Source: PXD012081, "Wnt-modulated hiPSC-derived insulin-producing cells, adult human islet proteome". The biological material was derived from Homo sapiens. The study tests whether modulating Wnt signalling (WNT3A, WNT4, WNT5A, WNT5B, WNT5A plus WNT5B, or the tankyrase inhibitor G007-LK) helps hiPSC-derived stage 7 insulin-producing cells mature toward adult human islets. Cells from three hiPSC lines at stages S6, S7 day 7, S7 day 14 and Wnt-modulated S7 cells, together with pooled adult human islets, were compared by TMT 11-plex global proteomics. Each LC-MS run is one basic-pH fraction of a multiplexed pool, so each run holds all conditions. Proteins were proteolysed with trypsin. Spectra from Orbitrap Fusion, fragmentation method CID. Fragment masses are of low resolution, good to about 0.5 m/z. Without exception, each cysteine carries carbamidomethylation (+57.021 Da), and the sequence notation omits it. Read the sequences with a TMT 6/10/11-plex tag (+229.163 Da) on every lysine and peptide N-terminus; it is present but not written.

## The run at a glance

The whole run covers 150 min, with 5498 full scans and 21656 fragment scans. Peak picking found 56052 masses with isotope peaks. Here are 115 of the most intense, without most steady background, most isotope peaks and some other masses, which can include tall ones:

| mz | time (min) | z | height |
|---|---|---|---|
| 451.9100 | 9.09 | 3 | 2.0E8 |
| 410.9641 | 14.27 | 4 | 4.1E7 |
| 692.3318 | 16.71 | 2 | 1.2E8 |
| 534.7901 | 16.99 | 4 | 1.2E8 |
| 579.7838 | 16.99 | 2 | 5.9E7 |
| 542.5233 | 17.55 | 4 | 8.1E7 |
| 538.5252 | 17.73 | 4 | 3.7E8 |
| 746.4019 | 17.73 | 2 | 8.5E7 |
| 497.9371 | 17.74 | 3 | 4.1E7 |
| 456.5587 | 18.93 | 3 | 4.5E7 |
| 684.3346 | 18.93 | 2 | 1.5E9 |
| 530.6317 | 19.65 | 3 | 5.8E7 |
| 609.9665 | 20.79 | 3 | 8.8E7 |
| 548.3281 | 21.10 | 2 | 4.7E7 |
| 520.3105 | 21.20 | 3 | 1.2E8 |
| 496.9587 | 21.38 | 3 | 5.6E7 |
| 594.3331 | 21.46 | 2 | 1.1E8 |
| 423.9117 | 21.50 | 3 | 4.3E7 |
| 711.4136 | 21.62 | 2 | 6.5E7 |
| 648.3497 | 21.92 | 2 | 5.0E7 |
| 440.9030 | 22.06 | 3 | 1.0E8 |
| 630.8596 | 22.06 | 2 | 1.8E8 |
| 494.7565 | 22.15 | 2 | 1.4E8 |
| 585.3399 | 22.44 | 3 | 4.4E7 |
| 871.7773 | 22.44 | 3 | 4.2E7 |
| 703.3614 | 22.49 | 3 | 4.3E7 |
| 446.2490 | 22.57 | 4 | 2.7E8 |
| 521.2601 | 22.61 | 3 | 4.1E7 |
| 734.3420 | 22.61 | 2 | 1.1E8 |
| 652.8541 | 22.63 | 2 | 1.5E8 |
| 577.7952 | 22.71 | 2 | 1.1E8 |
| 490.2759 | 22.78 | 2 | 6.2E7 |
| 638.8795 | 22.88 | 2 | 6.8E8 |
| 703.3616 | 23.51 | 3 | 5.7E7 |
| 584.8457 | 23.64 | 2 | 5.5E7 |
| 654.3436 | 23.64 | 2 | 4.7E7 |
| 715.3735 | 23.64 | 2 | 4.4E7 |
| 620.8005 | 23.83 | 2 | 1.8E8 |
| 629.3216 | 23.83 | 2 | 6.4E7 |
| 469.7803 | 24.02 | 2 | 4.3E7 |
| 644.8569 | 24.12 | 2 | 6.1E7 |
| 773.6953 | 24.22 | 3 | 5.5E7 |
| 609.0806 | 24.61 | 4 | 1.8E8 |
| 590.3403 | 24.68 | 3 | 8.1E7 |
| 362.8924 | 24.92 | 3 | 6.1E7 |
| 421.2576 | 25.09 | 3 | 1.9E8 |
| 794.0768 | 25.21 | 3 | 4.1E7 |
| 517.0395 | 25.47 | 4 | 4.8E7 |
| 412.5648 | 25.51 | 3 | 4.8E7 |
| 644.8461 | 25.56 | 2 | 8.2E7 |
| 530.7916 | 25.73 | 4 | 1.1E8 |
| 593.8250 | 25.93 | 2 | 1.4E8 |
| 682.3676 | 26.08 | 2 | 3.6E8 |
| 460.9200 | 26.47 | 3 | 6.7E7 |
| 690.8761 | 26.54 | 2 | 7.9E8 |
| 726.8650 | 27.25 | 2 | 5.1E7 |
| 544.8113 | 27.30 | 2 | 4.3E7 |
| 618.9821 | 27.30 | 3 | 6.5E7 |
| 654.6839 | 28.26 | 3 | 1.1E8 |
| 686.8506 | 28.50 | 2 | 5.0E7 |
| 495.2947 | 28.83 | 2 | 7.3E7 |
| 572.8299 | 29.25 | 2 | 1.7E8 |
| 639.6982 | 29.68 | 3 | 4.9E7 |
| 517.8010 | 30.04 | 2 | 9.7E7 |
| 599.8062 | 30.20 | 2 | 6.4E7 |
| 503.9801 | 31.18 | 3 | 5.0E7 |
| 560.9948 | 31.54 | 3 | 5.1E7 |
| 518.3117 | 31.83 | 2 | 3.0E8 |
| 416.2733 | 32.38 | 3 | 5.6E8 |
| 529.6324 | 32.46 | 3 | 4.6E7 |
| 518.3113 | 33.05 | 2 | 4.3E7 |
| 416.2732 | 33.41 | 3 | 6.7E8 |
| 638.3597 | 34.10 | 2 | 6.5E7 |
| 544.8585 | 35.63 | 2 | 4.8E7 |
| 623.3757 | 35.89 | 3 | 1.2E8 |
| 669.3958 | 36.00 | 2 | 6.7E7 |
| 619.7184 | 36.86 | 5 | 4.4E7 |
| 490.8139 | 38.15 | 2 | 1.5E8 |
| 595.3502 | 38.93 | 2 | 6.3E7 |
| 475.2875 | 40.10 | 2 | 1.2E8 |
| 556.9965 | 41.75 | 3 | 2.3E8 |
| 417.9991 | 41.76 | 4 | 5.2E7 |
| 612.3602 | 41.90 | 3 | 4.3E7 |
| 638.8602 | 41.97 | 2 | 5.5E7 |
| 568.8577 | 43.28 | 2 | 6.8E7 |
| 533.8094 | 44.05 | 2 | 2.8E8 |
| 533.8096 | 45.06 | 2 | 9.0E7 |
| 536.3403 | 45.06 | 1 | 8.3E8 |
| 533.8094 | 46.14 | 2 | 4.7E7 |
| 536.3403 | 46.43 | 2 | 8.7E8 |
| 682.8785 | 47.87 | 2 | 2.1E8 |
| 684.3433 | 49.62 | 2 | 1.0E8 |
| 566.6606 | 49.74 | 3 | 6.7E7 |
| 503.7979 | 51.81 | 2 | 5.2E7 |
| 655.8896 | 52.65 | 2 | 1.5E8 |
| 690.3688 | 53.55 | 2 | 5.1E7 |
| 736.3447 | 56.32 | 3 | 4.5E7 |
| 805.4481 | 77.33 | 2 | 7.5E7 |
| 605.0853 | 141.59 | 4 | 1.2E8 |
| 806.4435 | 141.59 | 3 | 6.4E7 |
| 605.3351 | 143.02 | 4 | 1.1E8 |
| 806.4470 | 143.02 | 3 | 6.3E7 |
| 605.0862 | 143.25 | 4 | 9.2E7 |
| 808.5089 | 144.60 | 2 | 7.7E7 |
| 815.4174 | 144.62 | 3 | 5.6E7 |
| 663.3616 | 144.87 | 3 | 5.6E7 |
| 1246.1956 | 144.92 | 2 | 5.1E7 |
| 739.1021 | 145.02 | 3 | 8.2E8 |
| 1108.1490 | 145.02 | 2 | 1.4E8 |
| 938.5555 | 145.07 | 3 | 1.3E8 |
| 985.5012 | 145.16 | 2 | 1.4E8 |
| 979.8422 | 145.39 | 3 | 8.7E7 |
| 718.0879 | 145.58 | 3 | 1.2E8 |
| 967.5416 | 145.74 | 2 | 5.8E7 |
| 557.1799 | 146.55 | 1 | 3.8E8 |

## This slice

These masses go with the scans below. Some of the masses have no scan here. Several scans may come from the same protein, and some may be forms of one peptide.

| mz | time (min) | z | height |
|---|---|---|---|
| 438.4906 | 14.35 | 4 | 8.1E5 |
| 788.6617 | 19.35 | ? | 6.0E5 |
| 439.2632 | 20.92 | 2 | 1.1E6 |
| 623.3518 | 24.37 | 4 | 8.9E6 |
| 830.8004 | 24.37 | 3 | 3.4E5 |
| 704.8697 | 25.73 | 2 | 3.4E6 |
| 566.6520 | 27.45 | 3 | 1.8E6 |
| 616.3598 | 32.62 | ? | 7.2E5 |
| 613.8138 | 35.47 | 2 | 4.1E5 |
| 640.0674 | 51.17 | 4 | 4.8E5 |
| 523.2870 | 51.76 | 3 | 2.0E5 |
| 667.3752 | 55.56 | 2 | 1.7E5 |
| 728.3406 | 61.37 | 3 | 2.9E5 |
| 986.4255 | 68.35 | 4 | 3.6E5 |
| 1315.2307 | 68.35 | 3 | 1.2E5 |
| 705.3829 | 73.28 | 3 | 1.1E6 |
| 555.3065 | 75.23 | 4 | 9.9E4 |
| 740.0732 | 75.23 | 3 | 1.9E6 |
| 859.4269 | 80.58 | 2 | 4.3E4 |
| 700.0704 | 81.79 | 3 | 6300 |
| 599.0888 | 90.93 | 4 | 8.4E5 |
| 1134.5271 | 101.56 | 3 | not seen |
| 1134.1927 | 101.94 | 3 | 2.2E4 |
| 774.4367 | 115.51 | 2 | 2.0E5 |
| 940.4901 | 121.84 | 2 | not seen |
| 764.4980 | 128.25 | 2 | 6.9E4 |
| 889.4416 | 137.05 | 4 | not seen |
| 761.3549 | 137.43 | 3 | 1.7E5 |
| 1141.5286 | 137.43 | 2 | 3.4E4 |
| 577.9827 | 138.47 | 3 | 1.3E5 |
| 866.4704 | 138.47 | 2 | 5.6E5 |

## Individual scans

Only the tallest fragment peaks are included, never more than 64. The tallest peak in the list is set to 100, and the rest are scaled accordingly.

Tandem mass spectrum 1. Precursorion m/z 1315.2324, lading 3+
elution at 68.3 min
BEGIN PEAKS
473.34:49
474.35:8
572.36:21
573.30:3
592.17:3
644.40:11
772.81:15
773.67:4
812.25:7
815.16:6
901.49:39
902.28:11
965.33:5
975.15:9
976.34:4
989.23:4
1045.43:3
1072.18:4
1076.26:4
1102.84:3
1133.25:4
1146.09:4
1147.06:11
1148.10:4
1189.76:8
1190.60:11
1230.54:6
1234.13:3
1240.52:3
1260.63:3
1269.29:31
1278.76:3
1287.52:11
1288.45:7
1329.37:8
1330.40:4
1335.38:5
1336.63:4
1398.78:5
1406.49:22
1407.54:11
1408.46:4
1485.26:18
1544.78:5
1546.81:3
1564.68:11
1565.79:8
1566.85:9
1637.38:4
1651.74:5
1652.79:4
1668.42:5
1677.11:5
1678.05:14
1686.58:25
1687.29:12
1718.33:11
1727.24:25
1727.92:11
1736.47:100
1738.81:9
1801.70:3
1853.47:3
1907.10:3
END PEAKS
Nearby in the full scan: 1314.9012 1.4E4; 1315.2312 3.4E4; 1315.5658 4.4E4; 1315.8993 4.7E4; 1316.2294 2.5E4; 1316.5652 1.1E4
Explained peaks:
473.34	y2
572.36	y3
1190.60	y10
1287.52	y11
644.40	y11(2+)
1544.78	y13
772.81	y13(2+)
1801.70	y15
901.49	y15(2+)
965.33	y16(2+)
1045.43	y17(2+)
1102.84	y18(2+)
1240.52	y21(2+)
1269.29	y22(2+)
1398.78	y25(2+)
592.17	b3
812.25	b5
975.15	b6
1335.38	b10
1406.49	b11
1564.68	b13
1651.74	b14
1738.81	b15
1677.11	b30-H2O(2+)
1686.58	b30(2+) or y14-H2O
474.35	y2 iso1
573.30	y3 iso1
976.34	b6 iso1
1288.45	y11 iso1
1407.54	b11 iso1
1565.79	b13 iso1
1652.79	b14 iso1
Proposed sequence: CSDGYYGDSTAGTSSDCQPCPCPGGSSCAVVPK with an M+1 precursor (prob. 0.85)
From: Laminin subunit gamma-1 (LAMC1, P11047)

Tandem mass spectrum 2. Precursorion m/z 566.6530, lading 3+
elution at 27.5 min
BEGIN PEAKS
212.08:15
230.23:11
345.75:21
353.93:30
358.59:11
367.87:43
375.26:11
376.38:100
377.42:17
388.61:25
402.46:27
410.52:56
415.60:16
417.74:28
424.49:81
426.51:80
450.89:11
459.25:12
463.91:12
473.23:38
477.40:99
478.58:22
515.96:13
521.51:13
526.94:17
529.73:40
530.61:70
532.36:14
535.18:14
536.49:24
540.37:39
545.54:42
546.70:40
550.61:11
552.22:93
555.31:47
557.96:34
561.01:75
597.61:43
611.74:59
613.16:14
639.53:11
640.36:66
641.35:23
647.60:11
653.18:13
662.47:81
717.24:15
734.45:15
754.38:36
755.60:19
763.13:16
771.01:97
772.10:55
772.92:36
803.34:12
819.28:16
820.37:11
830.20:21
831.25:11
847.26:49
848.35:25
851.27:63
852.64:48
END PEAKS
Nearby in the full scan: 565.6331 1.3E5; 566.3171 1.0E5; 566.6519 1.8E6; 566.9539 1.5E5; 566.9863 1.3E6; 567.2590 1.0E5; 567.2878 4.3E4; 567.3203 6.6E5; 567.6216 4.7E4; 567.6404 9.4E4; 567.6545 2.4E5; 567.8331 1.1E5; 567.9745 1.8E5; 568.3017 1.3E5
Explained peaks:
376.38	y1
477.40	y2
640.36	y3
754.38	y4
851.27	y5
426.51	y5(2+)
613.16	y8(2+)
473.23	b2
734.45	b4
367.87	b4(2+)
424.49	b5(2+)
529.73	b7(2+)
611.74	b8(2+)
459.25	y2-H2O
717.24	b4-NH3
463.91	b6-H2O(2+)
377.42	y1 iso1
478.58	y2 iso1
641.35	y3 iso1
Proposed sequence: RSCTLPNYTK (prob. 0.99)
From: Structural maintenance of chromosomes flexible hinge domain-containing protein 1 (SMCHD1, A6NHR9)

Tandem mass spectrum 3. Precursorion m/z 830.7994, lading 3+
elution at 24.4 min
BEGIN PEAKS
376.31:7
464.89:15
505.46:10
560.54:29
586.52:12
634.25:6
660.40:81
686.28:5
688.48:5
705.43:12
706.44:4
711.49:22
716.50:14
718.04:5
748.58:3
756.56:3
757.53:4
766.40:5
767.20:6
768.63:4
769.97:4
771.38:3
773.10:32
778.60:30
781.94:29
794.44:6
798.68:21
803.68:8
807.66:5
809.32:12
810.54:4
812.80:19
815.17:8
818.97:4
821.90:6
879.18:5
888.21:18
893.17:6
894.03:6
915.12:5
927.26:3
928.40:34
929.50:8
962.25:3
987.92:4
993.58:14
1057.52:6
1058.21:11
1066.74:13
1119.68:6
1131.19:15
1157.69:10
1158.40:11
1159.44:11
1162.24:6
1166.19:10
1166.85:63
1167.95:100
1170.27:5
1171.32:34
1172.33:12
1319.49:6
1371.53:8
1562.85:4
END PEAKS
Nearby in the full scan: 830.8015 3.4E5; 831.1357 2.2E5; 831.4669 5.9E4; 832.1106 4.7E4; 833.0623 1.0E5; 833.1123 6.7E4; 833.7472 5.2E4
Explained peaks:
376.31	y1
505.46	y2
634.25	y3
705.43	y4
1119.68	y6
560.54	y6(2+)
660.40	y8(2+)
718.04	y9(2+)
1562.85	y10
781.94	y10(2+)
888.21	y12(2+)
1066.74	y13(2+)
711.49	y13(3+)
716.50	b2
928.40	b4
464.89	b4(2+)
1171.32	b6
1371.53	b8
686.28	b8(2+)
993.58	b12(2+)
1058.21	b13(2+)
773.10	y10-H2O(2+)
586.52	b6(2+) or y12-H2O(3+)
706.44	y4 iso1
929.50	b4 iso1
1172.33	b6 iso1
Proposed sequence: EKPDQDAEGKAEEK (prob. 0.99)
From: Brain acid soluble protein 1 (BASP1, P80723)

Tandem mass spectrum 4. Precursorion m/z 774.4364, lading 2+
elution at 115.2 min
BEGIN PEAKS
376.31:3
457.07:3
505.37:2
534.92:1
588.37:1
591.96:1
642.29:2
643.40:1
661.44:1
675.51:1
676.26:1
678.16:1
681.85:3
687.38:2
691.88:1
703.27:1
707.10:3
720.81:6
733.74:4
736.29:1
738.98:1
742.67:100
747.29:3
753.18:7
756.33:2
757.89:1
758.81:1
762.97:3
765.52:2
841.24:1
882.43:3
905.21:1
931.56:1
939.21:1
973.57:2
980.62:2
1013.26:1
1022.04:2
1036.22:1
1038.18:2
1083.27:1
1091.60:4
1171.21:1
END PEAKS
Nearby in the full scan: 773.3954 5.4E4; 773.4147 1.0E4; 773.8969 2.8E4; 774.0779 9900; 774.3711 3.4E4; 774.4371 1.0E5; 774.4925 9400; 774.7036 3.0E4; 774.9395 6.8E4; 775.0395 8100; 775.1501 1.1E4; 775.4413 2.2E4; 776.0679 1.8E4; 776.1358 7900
Explained peaks:
765.52	prec-H2O(2+)
Proposed sequence: M(+15.99)ANLTELELIR (prob. 0.90)
From: Volume-regulated anion channel subunit LRRC8A (LRRC8A, Q8IWT6)

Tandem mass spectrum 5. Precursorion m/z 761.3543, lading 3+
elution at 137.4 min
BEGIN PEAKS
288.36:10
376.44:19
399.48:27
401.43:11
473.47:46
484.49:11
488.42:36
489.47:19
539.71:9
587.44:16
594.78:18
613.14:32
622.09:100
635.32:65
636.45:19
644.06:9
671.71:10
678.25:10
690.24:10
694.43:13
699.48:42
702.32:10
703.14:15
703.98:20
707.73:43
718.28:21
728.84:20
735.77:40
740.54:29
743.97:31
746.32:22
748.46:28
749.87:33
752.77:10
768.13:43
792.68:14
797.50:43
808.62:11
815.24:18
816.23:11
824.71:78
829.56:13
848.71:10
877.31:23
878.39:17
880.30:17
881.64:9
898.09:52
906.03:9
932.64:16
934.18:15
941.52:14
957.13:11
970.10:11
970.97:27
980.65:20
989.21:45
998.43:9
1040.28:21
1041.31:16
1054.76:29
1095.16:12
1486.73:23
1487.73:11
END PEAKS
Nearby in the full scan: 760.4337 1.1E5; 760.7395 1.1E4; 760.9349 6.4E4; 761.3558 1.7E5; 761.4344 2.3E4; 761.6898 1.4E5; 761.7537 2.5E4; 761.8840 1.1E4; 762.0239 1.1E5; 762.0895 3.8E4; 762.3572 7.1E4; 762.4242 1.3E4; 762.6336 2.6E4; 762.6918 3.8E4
Explained peaks:
288.36	y2
401.43	y3
488.42	y4
635.32	y5
748.46	y6
877.31	y7
594.78	y9(2+)
702.32	y11(2+)
678.25	b3
880.30	b5
622.09	b8(2+)
703.14	b9(2+)
768.13	b10(2+)
824.71	b11(2+)
898.09	b12(2+)
941.52	b13(2+)
1054.76	b15(2+)
694.43	b9-H2O(2+)
815.24	b11-H2O(2+)
989.21	b14-H2O(2+)
636.45	y5 iso1
Proposed sequence: CQCSDSQM(+15.99)YEIFSIIR (prob. 0.90)
From: Dihydropyrimidinase-related protein 4 (DPYSL4, O14531)

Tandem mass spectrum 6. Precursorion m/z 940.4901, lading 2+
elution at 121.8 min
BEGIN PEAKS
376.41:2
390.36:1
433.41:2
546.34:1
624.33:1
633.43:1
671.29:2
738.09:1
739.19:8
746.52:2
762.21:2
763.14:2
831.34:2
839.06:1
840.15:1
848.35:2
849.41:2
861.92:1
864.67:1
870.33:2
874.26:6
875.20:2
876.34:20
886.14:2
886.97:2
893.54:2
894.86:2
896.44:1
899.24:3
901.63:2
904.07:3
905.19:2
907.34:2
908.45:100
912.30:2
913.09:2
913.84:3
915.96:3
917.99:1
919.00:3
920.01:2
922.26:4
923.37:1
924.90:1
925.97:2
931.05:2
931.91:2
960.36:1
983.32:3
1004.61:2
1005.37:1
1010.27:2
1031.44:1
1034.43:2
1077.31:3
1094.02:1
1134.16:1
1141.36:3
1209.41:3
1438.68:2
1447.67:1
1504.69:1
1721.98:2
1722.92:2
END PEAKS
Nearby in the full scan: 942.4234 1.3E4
Explained peaks:
376.41	y1
746.52	y5
893.54	y6
739.19	b4
876.34	y6-NH3
Proposed sequence: CYADTM(+15.99)FSLLGK (prob. 0.99)
From: Thiopurine S-methyltransferase (TPMT, P51580)

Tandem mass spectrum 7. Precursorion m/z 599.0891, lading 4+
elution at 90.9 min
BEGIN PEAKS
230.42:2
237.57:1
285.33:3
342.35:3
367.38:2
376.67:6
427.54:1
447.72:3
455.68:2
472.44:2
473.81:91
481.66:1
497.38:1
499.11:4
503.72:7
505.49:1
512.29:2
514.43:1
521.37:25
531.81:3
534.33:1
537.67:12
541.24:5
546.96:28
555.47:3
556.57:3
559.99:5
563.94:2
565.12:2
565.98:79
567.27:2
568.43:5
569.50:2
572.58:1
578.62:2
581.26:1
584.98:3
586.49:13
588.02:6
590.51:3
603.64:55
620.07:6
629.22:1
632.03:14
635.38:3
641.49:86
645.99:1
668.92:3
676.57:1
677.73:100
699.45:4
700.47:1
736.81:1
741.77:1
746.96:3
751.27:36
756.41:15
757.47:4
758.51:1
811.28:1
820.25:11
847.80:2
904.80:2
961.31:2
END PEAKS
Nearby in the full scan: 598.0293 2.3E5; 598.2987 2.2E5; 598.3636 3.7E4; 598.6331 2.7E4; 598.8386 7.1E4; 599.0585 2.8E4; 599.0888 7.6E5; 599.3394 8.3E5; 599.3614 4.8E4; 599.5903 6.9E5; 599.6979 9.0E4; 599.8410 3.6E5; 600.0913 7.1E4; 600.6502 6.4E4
Explained peaks:
586.49	y3
555.47	b9(2+)
620.07	b10(2+)
677.73	b11(2+)
751.27	b12(2+)
565.98	b14(3+)
603.64	b15(3+)
961.31	b16(2+)
641.49	b16(3+)
568.43	y3-H2O
756.41	y5 or y11(2+)
569.50	y3-H2O iso1
Proposed sequence: RGAPPSSNIEDFHGLLPK (prob. 0.99)
From: Matrin-3 (MATR3, P43243)

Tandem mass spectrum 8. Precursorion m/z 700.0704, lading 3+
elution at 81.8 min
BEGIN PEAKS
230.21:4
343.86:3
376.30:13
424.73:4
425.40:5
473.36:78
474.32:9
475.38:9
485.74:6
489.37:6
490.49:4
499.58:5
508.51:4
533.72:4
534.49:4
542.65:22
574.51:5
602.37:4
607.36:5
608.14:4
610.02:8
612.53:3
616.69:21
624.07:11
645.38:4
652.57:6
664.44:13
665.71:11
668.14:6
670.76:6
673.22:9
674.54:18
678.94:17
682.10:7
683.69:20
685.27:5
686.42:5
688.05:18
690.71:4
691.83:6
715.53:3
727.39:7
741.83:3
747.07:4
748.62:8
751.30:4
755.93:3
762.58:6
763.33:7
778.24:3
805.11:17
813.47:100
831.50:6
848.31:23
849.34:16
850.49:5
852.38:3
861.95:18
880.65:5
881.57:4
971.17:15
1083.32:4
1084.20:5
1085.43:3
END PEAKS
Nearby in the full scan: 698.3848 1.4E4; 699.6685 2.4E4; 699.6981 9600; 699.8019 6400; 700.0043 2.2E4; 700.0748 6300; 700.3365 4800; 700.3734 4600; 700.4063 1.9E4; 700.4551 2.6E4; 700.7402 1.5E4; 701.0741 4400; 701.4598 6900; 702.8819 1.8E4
Explained peaks:
376.30	y1
473.36	y2
751.30	y4
852.38	y5
508.51	y6(2+)
542.65	b5(2+)
624.07	b6(2+)
674.54	b7(2+)
755.93	b8(2+)
813.47	b9(2+)
861.95	b10(2+)
474.32	y2 iso1
Proposed sequence: VKPWNYTYDPK (prob. 0.99)
From: Glycogenin-1 (GYG1, P46976)

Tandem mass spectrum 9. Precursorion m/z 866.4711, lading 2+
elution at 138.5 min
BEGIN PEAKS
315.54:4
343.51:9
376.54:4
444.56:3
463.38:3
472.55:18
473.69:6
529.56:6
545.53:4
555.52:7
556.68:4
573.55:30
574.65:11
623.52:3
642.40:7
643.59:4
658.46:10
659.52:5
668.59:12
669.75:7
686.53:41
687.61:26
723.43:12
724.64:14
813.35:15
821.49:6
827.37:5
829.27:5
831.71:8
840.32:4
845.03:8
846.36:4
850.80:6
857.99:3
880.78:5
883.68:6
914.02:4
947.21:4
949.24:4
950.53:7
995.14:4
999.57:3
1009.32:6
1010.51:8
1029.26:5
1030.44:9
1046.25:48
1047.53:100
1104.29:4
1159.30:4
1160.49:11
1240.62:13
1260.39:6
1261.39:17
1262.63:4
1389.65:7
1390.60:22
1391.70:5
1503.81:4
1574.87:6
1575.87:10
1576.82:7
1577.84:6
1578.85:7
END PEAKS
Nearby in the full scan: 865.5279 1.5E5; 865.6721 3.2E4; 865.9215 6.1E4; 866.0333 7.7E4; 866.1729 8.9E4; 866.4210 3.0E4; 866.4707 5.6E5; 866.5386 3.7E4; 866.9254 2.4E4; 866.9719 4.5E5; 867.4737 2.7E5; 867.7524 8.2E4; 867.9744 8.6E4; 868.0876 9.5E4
Explained peaks:
463.38	y3
723.43	y5
1046.25	y8
1389.65	y11
343.51	b1
472.55	b2
573.55	b3
686.53	b4
880.78	b6
555.52	b3-H2O
668.59	b4-H2O
315.54	a1
444.56	a2
545.53	a3
658.46	a4
473.69	b2 iso1
574.65	b3 iso1
Proposed sequence: IETLPPELFQCR (prob. 0.99)
From: Volume-regulated anion channel subunit LRRC8A (LRRC8A, Q8IWT6)

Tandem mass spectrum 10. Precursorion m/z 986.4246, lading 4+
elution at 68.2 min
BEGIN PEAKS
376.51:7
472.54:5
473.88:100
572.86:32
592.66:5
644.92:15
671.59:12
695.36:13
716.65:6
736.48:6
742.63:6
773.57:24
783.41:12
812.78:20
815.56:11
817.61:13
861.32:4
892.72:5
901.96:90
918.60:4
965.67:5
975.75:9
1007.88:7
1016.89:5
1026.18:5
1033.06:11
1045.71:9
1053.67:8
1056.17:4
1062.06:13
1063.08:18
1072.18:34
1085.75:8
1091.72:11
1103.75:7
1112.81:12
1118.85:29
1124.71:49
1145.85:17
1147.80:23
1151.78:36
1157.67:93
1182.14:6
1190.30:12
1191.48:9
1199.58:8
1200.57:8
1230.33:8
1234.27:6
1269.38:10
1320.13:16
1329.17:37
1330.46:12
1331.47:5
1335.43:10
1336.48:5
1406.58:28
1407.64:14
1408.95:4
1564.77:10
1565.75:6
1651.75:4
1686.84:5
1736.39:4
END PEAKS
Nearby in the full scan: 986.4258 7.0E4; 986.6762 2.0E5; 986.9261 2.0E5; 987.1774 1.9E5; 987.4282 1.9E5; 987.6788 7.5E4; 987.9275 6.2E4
Explained peaks:
376.51	y1
572.86	y3
671.59	y4
742.63	y5
965.67	y16(2+)
1045.71	y17(2+)
1190.30	y20(2+)
1269.38	y22(2+)
592.66	b3
812.78	b5
975.75	b6
1147.80	b8
1564.77	b13
1007.88	b17(2+)
918.60	b16-H2O(2+)
1565.75	b13 iso1
Proposed sequence: CSDGYYGDSTAGTSSDCQPCPCPGGSSCAVVPK (prob. 0.99)
From: Laminin subunit gamma-1 (LAMC1, P11047)

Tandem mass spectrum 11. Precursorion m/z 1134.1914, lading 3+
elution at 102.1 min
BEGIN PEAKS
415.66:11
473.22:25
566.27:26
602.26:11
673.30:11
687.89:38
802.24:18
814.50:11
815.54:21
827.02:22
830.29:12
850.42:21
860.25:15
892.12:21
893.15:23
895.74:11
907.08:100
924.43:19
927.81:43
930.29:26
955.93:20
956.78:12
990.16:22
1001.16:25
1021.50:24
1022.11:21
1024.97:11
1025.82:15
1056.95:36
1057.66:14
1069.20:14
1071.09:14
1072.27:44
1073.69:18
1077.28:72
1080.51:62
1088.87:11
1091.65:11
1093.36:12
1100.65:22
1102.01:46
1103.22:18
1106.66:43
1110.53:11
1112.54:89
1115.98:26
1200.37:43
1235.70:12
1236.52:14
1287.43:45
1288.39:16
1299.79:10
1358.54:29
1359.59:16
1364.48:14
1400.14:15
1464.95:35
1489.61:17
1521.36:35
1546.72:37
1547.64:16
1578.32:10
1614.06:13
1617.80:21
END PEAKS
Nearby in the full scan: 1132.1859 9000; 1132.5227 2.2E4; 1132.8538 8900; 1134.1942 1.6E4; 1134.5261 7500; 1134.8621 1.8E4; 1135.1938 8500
Explained peaks:
602.26	y5
673.30	y6
802.24	y7
930.29	y8
1001.16	y9
1072.27	y10
1287.43	y12
1358.54	y13
1489.61	y14
1546.72	y15
830.29	b3
415.66	b3(2+)
566.27	b6(2+)
687.89	b8(2+)
827.02	b10(2+)
927.81	b12(2+)
1022.11	b14(2+)
1057.66	b15(2+)
1299.79	b20(2+)
1364.48	b21(2+)
1400.14	b22(2+)
1464.95	b23(2+)
1521.36	b24(2+)
1578.32	b25(2+)
1614.06	b26(2+)
473.22	y4 or b4(2+)
1200.37	y11 or b18(2+)
1288.39	y12 iso1
1359.59	y13 iso1
1547.64	y15 iso1
Proposed sequence: KQDDADQDMM(+15.99)MAGMASQAAQEAEINAR (prob. 0.60); or KQDDADQDM(+15.99)MMAGMASQAAQEAEINAR (prob. 0.30); or KQDDADQDMMM(+15.99)AGMASQAAQEAEINAR (prob. 0.10)
Localization is not certain.
From: Laminin subunit gamma-1 (LAMC1, P11047)

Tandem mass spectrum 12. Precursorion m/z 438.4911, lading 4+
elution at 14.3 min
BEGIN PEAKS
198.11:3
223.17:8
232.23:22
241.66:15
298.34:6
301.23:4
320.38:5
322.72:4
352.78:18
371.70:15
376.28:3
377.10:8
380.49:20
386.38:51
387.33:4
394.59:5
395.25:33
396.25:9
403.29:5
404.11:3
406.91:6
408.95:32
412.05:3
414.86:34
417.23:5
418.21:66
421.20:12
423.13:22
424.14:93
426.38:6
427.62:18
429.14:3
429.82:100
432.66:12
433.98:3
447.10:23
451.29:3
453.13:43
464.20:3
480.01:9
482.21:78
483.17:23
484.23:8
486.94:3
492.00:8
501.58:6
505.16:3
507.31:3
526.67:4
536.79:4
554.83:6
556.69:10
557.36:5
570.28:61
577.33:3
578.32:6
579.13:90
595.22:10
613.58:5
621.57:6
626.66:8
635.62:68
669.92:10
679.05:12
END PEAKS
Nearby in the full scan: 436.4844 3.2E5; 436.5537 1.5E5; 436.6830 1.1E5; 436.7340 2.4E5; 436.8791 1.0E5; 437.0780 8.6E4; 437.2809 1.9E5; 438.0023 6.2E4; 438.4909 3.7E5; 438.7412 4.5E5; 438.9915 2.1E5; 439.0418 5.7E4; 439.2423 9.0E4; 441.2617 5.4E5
Explained peaks:
232.23	y2
395.25	y3
482.21	y4
241.66	y4(2+)
595.22	y5
554.83	y10(2+)
386.38	b1
480.01	b6(2+)
352.78	b7(3+)
579.13	b8(2+)
635.62	b9(2+)
424.14	b9(3+)
679.05	b10(2+)
453.13	b10(3+)
669.92	b10-H2O(2+)
387.33	b1 iso1
396.25	y3 iso1
483.17	y4 iso1
Proposed sequence: RRTEEGPTLSYGR (prob. 0.99)
From: Matrin-3 (MATR3, P43243)

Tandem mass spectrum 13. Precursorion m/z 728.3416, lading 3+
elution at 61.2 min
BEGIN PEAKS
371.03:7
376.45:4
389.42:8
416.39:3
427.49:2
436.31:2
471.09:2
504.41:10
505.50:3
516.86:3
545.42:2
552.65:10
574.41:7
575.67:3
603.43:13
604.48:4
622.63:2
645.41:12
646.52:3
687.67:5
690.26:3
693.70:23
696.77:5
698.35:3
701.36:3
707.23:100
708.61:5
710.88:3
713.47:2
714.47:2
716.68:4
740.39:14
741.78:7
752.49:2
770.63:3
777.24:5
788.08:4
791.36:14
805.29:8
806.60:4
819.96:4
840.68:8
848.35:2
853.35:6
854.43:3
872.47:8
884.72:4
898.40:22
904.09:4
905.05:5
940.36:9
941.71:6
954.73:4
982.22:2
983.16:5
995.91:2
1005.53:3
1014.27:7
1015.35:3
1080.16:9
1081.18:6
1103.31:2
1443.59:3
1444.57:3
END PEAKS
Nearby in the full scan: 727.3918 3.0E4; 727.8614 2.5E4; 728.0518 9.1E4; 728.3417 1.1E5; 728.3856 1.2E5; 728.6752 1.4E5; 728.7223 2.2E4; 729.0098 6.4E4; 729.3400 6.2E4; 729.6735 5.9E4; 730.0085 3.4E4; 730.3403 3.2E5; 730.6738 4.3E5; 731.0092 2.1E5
Explained peaks:
389.42	y3
504.41	y4
603.43	y5
740.39	y6
940.36	y8
552.65	y9(2+)
416.39	b2
574.41	b4
645.41	b5
1080.16	b8
1443.59	b11
840.68	b13(2+)
805.29	b6 or y13(2+)
505.50	y4 iso1
604.48	y5 iso1
646.52	b5 iso1
1081.18	b8 iso1
1444.57	b11 iso1
Proposed sequence: ADSAACCDYSLHVDITR (prob. 0.99)
From: Dihydropyrimidinase-related protein 4 (DPYSL4, O14531)

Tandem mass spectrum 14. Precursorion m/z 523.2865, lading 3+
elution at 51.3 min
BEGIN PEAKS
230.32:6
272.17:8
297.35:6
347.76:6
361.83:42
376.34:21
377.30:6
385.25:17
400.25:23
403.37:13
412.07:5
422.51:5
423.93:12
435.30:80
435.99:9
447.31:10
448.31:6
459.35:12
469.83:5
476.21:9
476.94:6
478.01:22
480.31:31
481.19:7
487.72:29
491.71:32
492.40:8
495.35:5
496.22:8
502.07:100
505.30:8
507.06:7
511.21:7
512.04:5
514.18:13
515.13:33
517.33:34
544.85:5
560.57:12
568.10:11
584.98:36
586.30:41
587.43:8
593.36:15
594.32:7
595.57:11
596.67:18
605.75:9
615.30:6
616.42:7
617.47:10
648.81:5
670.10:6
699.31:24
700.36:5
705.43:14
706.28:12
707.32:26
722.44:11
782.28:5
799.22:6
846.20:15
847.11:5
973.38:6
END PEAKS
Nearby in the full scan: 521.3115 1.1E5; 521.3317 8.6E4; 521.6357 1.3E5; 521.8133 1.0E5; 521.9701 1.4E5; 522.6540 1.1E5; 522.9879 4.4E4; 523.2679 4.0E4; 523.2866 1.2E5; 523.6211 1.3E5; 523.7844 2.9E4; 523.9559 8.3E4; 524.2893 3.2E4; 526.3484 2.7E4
Explained peaks:
272.17	y2
400.25	y3
515.13	y4
586.30	y5
699.31	y6
423.93	y7(2+)
544.85	y9(2+)
480.31	b2
593.36	b3
297.35	b3(2+)
722.44	b4
361.83	b4(2+)
435.30	b5(2+)
491.71	b6(2+)
584.98	b8(2+)
648.81	b9(2+)
517.33	prec-H2O(3+)
481.19	b2 iso1
587.43	y5 iso1
594.32	b3 iso1
700.36	y6 iso1
Proposed sequence: LHLEM(+15.99)LADQPR (prob. 0.99)
From: Protein arginine N-methyltransferase 2 (PRMT2, P55345)

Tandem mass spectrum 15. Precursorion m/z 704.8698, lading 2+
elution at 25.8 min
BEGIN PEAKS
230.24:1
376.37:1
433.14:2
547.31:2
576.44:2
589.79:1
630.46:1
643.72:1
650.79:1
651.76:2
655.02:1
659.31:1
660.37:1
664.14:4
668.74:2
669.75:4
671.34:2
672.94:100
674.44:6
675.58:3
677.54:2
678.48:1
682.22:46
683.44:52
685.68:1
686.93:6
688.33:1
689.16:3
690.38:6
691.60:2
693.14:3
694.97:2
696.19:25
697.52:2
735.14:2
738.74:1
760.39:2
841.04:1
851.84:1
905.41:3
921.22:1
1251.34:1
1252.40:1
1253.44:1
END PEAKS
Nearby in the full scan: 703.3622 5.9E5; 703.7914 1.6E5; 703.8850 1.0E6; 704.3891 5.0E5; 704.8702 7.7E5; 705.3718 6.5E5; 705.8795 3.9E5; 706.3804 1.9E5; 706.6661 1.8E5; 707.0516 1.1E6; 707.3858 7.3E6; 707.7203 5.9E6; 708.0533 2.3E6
Explained peaks:
674.44	y6
735.14	b4
696.19	prec-H2O(2+)
Proposed sequence: NEM(+15.99)DSVIISR (prob. 0.50)
From: Protein PALS1 (PALS1, Q8N3R9), if the peptide is right

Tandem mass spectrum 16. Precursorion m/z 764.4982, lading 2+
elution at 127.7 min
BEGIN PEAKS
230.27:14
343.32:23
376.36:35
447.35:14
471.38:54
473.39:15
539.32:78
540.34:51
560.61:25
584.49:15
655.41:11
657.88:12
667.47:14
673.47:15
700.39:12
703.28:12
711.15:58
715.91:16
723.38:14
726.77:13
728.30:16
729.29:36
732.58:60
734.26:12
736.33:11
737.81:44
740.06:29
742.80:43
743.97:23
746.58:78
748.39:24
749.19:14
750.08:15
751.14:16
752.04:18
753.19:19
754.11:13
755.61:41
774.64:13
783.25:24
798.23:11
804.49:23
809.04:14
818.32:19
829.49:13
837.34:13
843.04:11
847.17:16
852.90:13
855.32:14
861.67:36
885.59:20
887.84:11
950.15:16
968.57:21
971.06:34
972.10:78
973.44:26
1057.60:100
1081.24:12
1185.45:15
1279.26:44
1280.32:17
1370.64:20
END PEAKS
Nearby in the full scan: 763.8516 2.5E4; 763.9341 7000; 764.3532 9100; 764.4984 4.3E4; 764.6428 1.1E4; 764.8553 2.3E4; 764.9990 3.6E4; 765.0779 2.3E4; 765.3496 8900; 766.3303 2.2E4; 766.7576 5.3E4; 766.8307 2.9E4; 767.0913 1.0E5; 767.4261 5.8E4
Explained peaks:
376.36	y1
447.35	y2
673.47	y4
774.64	y5
861.67	y6
1057.60	y8
343.32	b1
471.38	b2
667.47	b4
968.57	b7
755.61	prec-H2O(2+)
Proposed sequence: LQPVSTILAK (prob. 0.99)
From: Probable helicase with zinc finger domain (HELZ, P42694)

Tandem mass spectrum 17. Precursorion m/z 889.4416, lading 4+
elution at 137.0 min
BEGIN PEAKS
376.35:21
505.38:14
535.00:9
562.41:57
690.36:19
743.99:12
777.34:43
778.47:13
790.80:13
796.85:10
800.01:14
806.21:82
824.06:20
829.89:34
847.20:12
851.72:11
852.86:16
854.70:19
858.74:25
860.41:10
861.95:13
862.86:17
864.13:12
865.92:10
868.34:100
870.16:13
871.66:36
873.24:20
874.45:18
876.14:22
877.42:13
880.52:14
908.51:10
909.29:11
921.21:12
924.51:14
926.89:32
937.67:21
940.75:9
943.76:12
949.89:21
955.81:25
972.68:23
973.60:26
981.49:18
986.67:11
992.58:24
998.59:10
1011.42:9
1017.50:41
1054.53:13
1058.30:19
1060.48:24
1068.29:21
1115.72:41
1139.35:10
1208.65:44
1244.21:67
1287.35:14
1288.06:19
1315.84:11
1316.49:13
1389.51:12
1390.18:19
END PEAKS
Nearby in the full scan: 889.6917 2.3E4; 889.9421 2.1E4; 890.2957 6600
Explained peaks:
376.35	y1
505.38	y2
562.41	y3
690.36	y4
777.34	y5
924.51	y6
981.49	y7
535.00	y8(2+)
806.21	y13(2+)
870.16	y15(2+)
926.89	y17(2+)
1060.48	y19(2+)
865.92	y23(3+)
1017.50	y27(3+)
880.52	b13(2+)
909.29	b14(2+)
937.67	b15(2+)
1115.72	b19(2+)
1208.65	b20(2+)
1244.21	b21(2+)
1288.06	b22(2+)
1316.49	b23(2+)
1389.51	b24(2+)
778.47	y5 iso1
Proposed sequence: LYNPENIYLSEHGGGAGNNWASGFSQGEK (prob. 0.99)
From: Tubulin gamma-1 chain (TUBG1, P23258) (or a close relative)

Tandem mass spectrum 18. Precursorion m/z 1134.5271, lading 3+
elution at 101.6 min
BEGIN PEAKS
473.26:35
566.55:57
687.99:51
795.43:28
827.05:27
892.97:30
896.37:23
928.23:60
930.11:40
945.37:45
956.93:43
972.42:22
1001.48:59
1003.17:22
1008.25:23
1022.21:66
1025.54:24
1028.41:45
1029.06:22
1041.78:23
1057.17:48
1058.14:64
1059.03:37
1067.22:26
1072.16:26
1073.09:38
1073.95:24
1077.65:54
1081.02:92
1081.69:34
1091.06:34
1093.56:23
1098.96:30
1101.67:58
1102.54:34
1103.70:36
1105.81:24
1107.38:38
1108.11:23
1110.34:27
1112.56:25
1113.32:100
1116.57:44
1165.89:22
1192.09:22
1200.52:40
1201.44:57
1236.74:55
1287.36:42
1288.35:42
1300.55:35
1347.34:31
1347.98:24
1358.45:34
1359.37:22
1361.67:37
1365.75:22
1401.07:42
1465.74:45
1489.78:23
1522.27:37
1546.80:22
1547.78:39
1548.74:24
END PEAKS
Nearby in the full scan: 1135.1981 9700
Explained peaks:
473.26	y4
930.11	y8
1001.48	y9
1072.16	y10
1200.52	y11
1287.36	y12
1358.45	y13
1546.80	y15
945.37	b4
892.97	b11(2+)
956.93	b13(2+)
1022.21	b14(2+)
1058.14	b15(2+)
1101.67	b16(2+)
1165.89	b17(2+)
1201.44	b18(2+)
1236.74	b19(2+)
1300.55	b20(2+)
1401.07	b22(2+)
1192.09	b18-H2O(2+)
1288.35	y12 iso1
1359.37	y13 iso1
Proposed sequence: KQDDADQ(+0.98)DMM(+15.99)MAGMASQAAQEAEINAR (prob. 0.25); or KQDDADQ(+0.98)DM(+15.99)MMAGMASQAAQEAEINAR (prob. 0.25); or KQ(+0.98)DDADQDM(+15.99)MMAGMASQAAQEAEINAR (prob. 0.20); or KQDDADQ(+0.98)DMMM(+15.99)AGMASQAAQEAEINAR (prob. 0.10)
Localization is not certain.
From: Laminin subunit gamma-1 (LAMC1, P11047)

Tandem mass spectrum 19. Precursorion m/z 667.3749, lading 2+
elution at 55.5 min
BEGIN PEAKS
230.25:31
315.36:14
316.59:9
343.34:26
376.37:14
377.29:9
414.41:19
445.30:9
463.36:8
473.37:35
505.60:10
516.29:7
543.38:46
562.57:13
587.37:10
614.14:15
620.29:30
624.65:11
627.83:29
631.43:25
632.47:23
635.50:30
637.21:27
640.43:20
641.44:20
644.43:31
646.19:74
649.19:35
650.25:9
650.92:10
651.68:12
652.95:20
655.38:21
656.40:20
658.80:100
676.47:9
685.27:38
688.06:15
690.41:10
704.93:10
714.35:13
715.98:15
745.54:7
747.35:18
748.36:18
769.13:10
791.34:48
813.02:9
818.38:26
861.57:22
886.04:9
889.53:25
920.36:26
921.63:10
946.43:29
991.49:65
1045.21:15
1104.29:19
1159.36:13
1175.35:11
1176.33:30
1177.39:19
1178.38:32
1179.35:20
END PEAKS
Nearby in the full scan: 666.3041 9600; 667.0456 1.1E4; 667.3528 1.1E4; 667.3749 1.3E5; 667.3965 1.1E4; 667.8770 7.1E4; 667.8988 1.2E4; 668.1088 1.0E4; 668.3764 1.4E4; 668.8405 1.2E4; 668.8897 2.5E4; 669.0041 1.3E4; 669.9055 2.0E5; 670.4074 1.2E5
Explained peaks:
445.30	y4
516.29	y5
587.37	y6
644.43	y7
791.34	y8
920.36	y9
991.49	y10
343.34	b1
414.41	b2
543.38	b3
690.41	b4
747.35	b5
818.38	b6
889.53	b7
946.43	b8
315.36	a1
658.80	prec-H2O(2+)
Proposed sequence: LAEFGAAGVNR (prob. 0.99)
From: Radical S-adenosyl methionine domain-containing protein 1, mitochondrial (RSAD1, Q9HA92)

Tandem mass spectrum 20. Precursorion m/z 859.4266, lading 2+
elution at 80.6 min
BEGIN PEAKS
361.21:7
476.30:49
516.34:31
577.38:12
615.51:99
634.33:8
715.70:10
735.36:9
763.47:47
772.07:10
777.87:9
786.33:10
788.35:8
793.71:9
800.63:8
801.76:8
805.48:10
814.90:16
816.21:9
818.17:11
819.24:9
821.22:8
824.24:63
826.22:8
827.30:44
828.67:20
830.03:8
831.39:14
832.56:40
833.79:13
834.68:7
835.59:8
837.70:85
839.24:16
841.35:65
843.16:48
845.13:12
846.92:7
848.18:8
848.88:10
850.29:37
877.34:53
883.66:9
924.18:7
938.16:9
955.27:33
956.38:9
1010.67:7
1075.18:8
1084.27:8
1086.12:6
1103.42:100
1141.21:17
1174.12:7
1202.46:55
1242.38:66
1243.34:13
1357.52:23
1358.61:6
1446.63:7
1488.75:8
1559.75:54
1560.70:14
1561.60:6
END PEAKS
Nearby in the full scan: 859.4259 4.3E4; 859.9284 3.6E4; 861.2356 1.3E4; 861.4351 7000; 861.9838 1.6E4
Explained peaks:
516.34	y4
615.51	y5
841.35	y7
955.27	y8
1084.27	y9
1242.38	y11
1357.52	y12
361.21	b1
476.30	b2
577.38	b3
634.33	b4
763.47	b5
877.34	b6
1103.42	b8
1202.46	b9
1446.63	b11
735.36	a5
850.29	prec-H2O(2+)
1243.34	y11 iso1
1358.61	y12 iso1
Proposed sequence: MDTGENPEVPFPR (prob. 0.99)
From: V-type proton ATPase 116 kDa subunit a 1 (ATP6V0A1, Q93050)

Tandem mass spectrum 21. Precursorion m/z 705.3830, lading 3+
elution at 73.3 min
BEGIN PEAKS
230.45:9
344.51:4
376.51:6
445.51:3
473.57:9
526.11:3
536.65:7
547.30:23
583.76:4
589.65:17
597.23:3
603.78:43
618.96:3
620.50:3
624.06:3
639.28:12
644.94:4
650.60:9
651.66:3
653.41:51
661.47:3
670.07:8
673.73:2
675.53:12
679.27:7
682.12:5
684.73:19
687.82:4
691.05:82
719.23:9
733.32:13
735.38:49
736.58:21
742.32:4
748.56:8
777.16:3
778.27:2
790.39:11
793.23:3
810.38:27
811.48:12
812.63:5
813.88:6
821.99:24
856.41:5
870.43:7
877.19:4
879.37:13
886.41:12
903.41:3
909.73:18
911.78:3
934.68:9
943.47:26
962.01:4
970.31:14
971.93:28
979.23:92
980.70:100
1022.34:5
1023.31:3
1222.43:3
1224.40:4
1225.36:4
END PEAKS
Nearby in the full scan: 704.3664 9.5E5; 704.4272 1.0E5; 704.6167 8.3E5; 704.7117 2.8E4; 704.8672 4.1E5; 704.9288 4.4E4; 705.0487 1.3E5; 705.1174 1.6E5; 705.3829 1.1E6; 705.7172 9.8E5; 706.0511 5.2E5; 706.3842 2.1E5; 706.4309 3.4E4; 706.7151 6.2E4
Explained peaks:
376.51	y1
650.60	y3
810.38	y4
909.73	y5
886.41	y10(2+)
344.51	b1
473.57	b2
620.50	b3
735.38	b4
547.30	b5(2+)
603.78	b6(2+)
733.32	b8(2+)
790.39	b9(2+)
445.51	a2
651.66	y3 iso1
811.48	y4 iso1
Proposed sequence: NEFDKLVCNCK (prob. 0.99)
From: Laminin subunit gamma-1 (LAMC1, P11047)

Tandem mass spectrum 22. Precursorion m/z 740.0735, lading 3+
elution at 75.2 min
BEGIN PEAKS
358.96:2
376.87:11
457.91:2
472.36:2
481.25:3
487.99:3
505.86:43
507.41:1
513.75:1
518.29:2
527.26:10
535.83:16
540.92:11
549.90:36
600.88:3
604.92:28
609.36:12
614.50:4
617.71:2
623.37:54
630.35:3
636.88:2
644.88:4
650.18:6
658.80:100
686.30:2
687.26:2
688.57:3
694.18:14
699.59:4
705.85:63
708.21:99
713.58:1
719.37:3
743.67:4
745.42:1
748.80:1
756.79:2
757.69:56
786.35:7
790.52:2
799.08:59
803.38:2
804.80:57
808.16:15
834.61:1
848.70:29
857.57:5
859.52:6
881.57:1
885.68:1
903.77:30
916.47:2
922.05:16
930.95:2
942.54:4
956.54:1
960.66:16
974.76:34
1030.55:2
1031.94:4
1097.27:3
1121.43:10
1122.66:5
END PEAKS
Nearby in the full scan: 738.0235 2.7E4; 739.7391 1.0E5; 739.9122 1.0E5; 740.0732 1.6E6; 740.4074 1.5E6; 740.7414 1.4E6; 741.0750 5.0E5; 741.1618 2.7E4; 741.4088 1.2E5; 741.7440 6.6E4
Explained peaks:
705.85	y4
804.80	y5
903.77	y6
974.76	y7
487.99	y7(2+)
630.35	y9(2+)
859.52	b6
960.66	b7
658.80	b10(2+)
708.21	b11(2+)
757.69	b12(2+)
808.16	b13(2+)
857.57	b14(2+)
922.05	b15(2+)
942.54	b7-H2O
799.08	b13-H2O(2+)
848.70	b14-H2O(2+)
Proposed sequence: QVCAGNTHFAVVTVEK (prob. 0.99)
From: Serine/threonine-protein kinase Nek9 (NEK9, Q8TD19)

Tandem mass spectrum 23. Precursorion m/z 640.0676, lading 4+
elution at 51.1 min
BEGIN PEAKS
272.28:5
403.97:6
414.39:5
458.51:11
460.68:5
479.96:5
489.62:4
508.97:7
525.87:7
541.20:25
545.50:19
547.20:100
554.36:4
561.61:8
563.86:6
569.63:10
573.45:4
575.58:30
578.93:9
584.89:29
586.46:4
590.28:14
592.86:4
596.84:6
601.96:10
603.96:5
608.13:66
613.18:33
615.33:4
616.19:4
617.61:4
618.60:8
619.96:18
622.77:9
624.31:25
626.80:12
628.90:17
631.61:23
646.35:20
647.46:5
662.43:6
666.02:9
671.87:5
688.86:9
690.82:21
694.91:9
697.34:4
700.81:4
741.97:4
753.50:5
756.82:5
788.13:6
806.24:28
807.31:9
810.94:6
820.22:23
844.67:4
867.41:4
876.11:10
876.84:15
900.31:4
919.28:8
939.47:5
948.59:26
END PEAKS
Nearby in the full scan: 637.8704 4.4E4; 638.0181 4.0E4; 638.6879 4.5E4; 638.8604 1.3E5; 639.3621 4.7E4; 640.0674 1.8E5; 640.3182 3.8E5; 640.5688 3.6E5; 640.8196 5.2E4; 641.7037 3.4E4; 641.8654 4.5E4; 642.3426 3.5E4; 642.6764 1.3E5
Explained peaks:
272.28	y2
458.51	y3
545.50	y4
646.35	y5
806.24	y6
948.59	y16(2+)
414.39	b2
662.43	b4
690.82	b10(2+)
820.22	b13(2+)
547.20	b13(3+)
876.84	b14(2+)
584.89	b14(3+)
613.18	b9-H2O(2+)
647.46	y5 iso1
807.31	y6 iso1
Proposed sequence: LAM(+15.99)TPTERPHGSDICTSWPR (prob. 0.99)
From: Serine/threonine-protein kinase Nek9 (NEK9, Q8TD19)

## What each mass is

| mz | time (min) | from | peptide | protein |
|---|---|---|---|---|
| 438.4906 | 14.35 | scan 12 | RRTEEGPTLSYGR | MATR3 |
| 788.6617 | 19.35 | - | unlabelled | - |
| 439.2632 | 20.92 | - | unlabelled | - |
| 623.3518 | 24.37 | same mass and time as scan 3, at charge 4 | EKPDQDAEGKAEEK | BASP1 |
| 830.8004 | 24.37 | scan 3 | EKPDQDAEGKAEEK | BASP1 |
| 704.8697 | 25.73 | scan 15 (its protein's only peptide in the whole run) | NEM(+15.99)DSVIISR (only a guess) | PALS1, if the peptide is right (rests on one peptide) |
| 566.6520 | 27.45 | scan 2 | RSCTLPNYTK | SMCHD1 |
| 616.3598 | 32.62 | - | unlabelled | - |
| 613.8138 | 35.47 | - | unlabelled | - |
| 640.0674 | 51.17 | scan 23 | LAM(+15.99)TPTERPHGSDICTSWPR | NEK9 |
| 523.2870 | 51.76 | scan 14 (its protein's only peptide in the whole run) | LHLEM(+15.99)LADQPR | PRMT2 (rests on one peptide) |
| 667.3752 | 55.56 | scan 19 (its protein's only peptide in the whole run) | LAEFGAAGVNR | RSAD1 (rests on one peptide) |
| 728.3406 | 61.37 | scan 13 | ADSAACCDYSLHVDITR | DPYSL4 |
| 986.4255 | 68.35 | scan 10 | CSDGYYGDSTAGTSSDCQPCPCPGGSSCAVVPK | LAMC1 |
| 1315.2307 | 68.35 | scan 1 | CSDGYYGDSTAGTSSDCQPCPCPGGSSCAVVPK with an M+1 precursor | LAMC1 |
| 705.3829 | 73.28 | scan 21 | NEFDKLVCNCK | LAMC1 |
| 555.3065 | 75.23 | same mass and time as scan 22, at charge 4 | QVCAGNTHFAVVTVEK | NEK9 |
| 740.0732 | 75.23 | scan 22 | QVCAGNTHFAVVTVEK | NEK9 |
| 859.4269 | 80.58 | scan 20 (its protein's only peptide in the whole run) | MDTGENPEVPFPR | ATP6V0A1 (rests on one peptide) |
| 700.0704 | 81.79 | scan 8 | VKPWNYTYDPK | GYG1 |
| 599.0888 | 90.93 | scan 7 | RGAPPSSNIEDFHGLLPK | MATR3 |
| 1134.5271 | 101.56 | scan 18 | KQDDADQ(+0.98)DMM(+15.99)MAGMASQAAQEAEINAR (site uncertain) | LAMC1 |
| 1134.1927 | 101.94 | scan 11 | KQDDADQDMM(+15.99)MAGMASQAAQEAEINAR (site uncertain) | LAMC1 |
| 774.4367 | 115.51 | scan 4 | M(+15.99)ANLTELELIR | LRRC8A |
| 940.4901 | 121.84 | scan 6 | CYADTM(+15.99)FSLLGK | TPMT |
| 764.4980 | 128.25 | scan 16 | LQPVSTILAK | HELZ |
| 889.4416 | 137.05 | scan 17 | LYNPENIYLSEHGGGAGNNWASGFSQGEK | TUBG1 (or a close relative) |
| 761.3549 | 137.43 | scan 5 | CQCSDSQM(+15.99)YEIFSIIR | DPYSL4 |
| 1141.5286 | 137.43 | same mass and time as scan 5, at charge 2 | CQCSDSQM(+15.99)YEIFSIIR | DPYSL4 |
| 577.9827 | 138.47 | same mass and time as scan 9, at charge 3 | IETLPPELFQCR | LRRC8A |
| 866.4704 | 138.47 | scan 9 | IETLPPELFQCR | LRRC8A |

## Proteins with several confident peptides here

- Scans 1, 10, 11, 18 and 21: 3 peptides of Laminin subunit gamma-1 (LAMC1, P11047). These scans cover residues 298-308, 754-786 and 1478-1504 of its 1609 residues.
- Scans 4 and 9: 2 peptides of Volume-regulated anion channel subunit LRRC8A (LRRC8A, Q8IWT6). These scans cover residues 590-600 and 720-731 of its 810 residues.
- Scans 5 and 13: 2 peptides of Dihydropyrimidinase-related protein 4 (DPYSL4, O14531). These scans cover residues 127-143 and 174-189 of its 572 residues.
- Scans 7 and 12: 2 peptides of Matrin-3 (MATR3, P43243). These scans cover residues 148-160 and 270-287 of its 847 residues.
- Scans 22 and 23: 2 peptides of Serine/threonine-protein kinase Nek9 (NEK9, Q8TD19). These scans cover residues 373-388 and 682-701 of its 979 residues.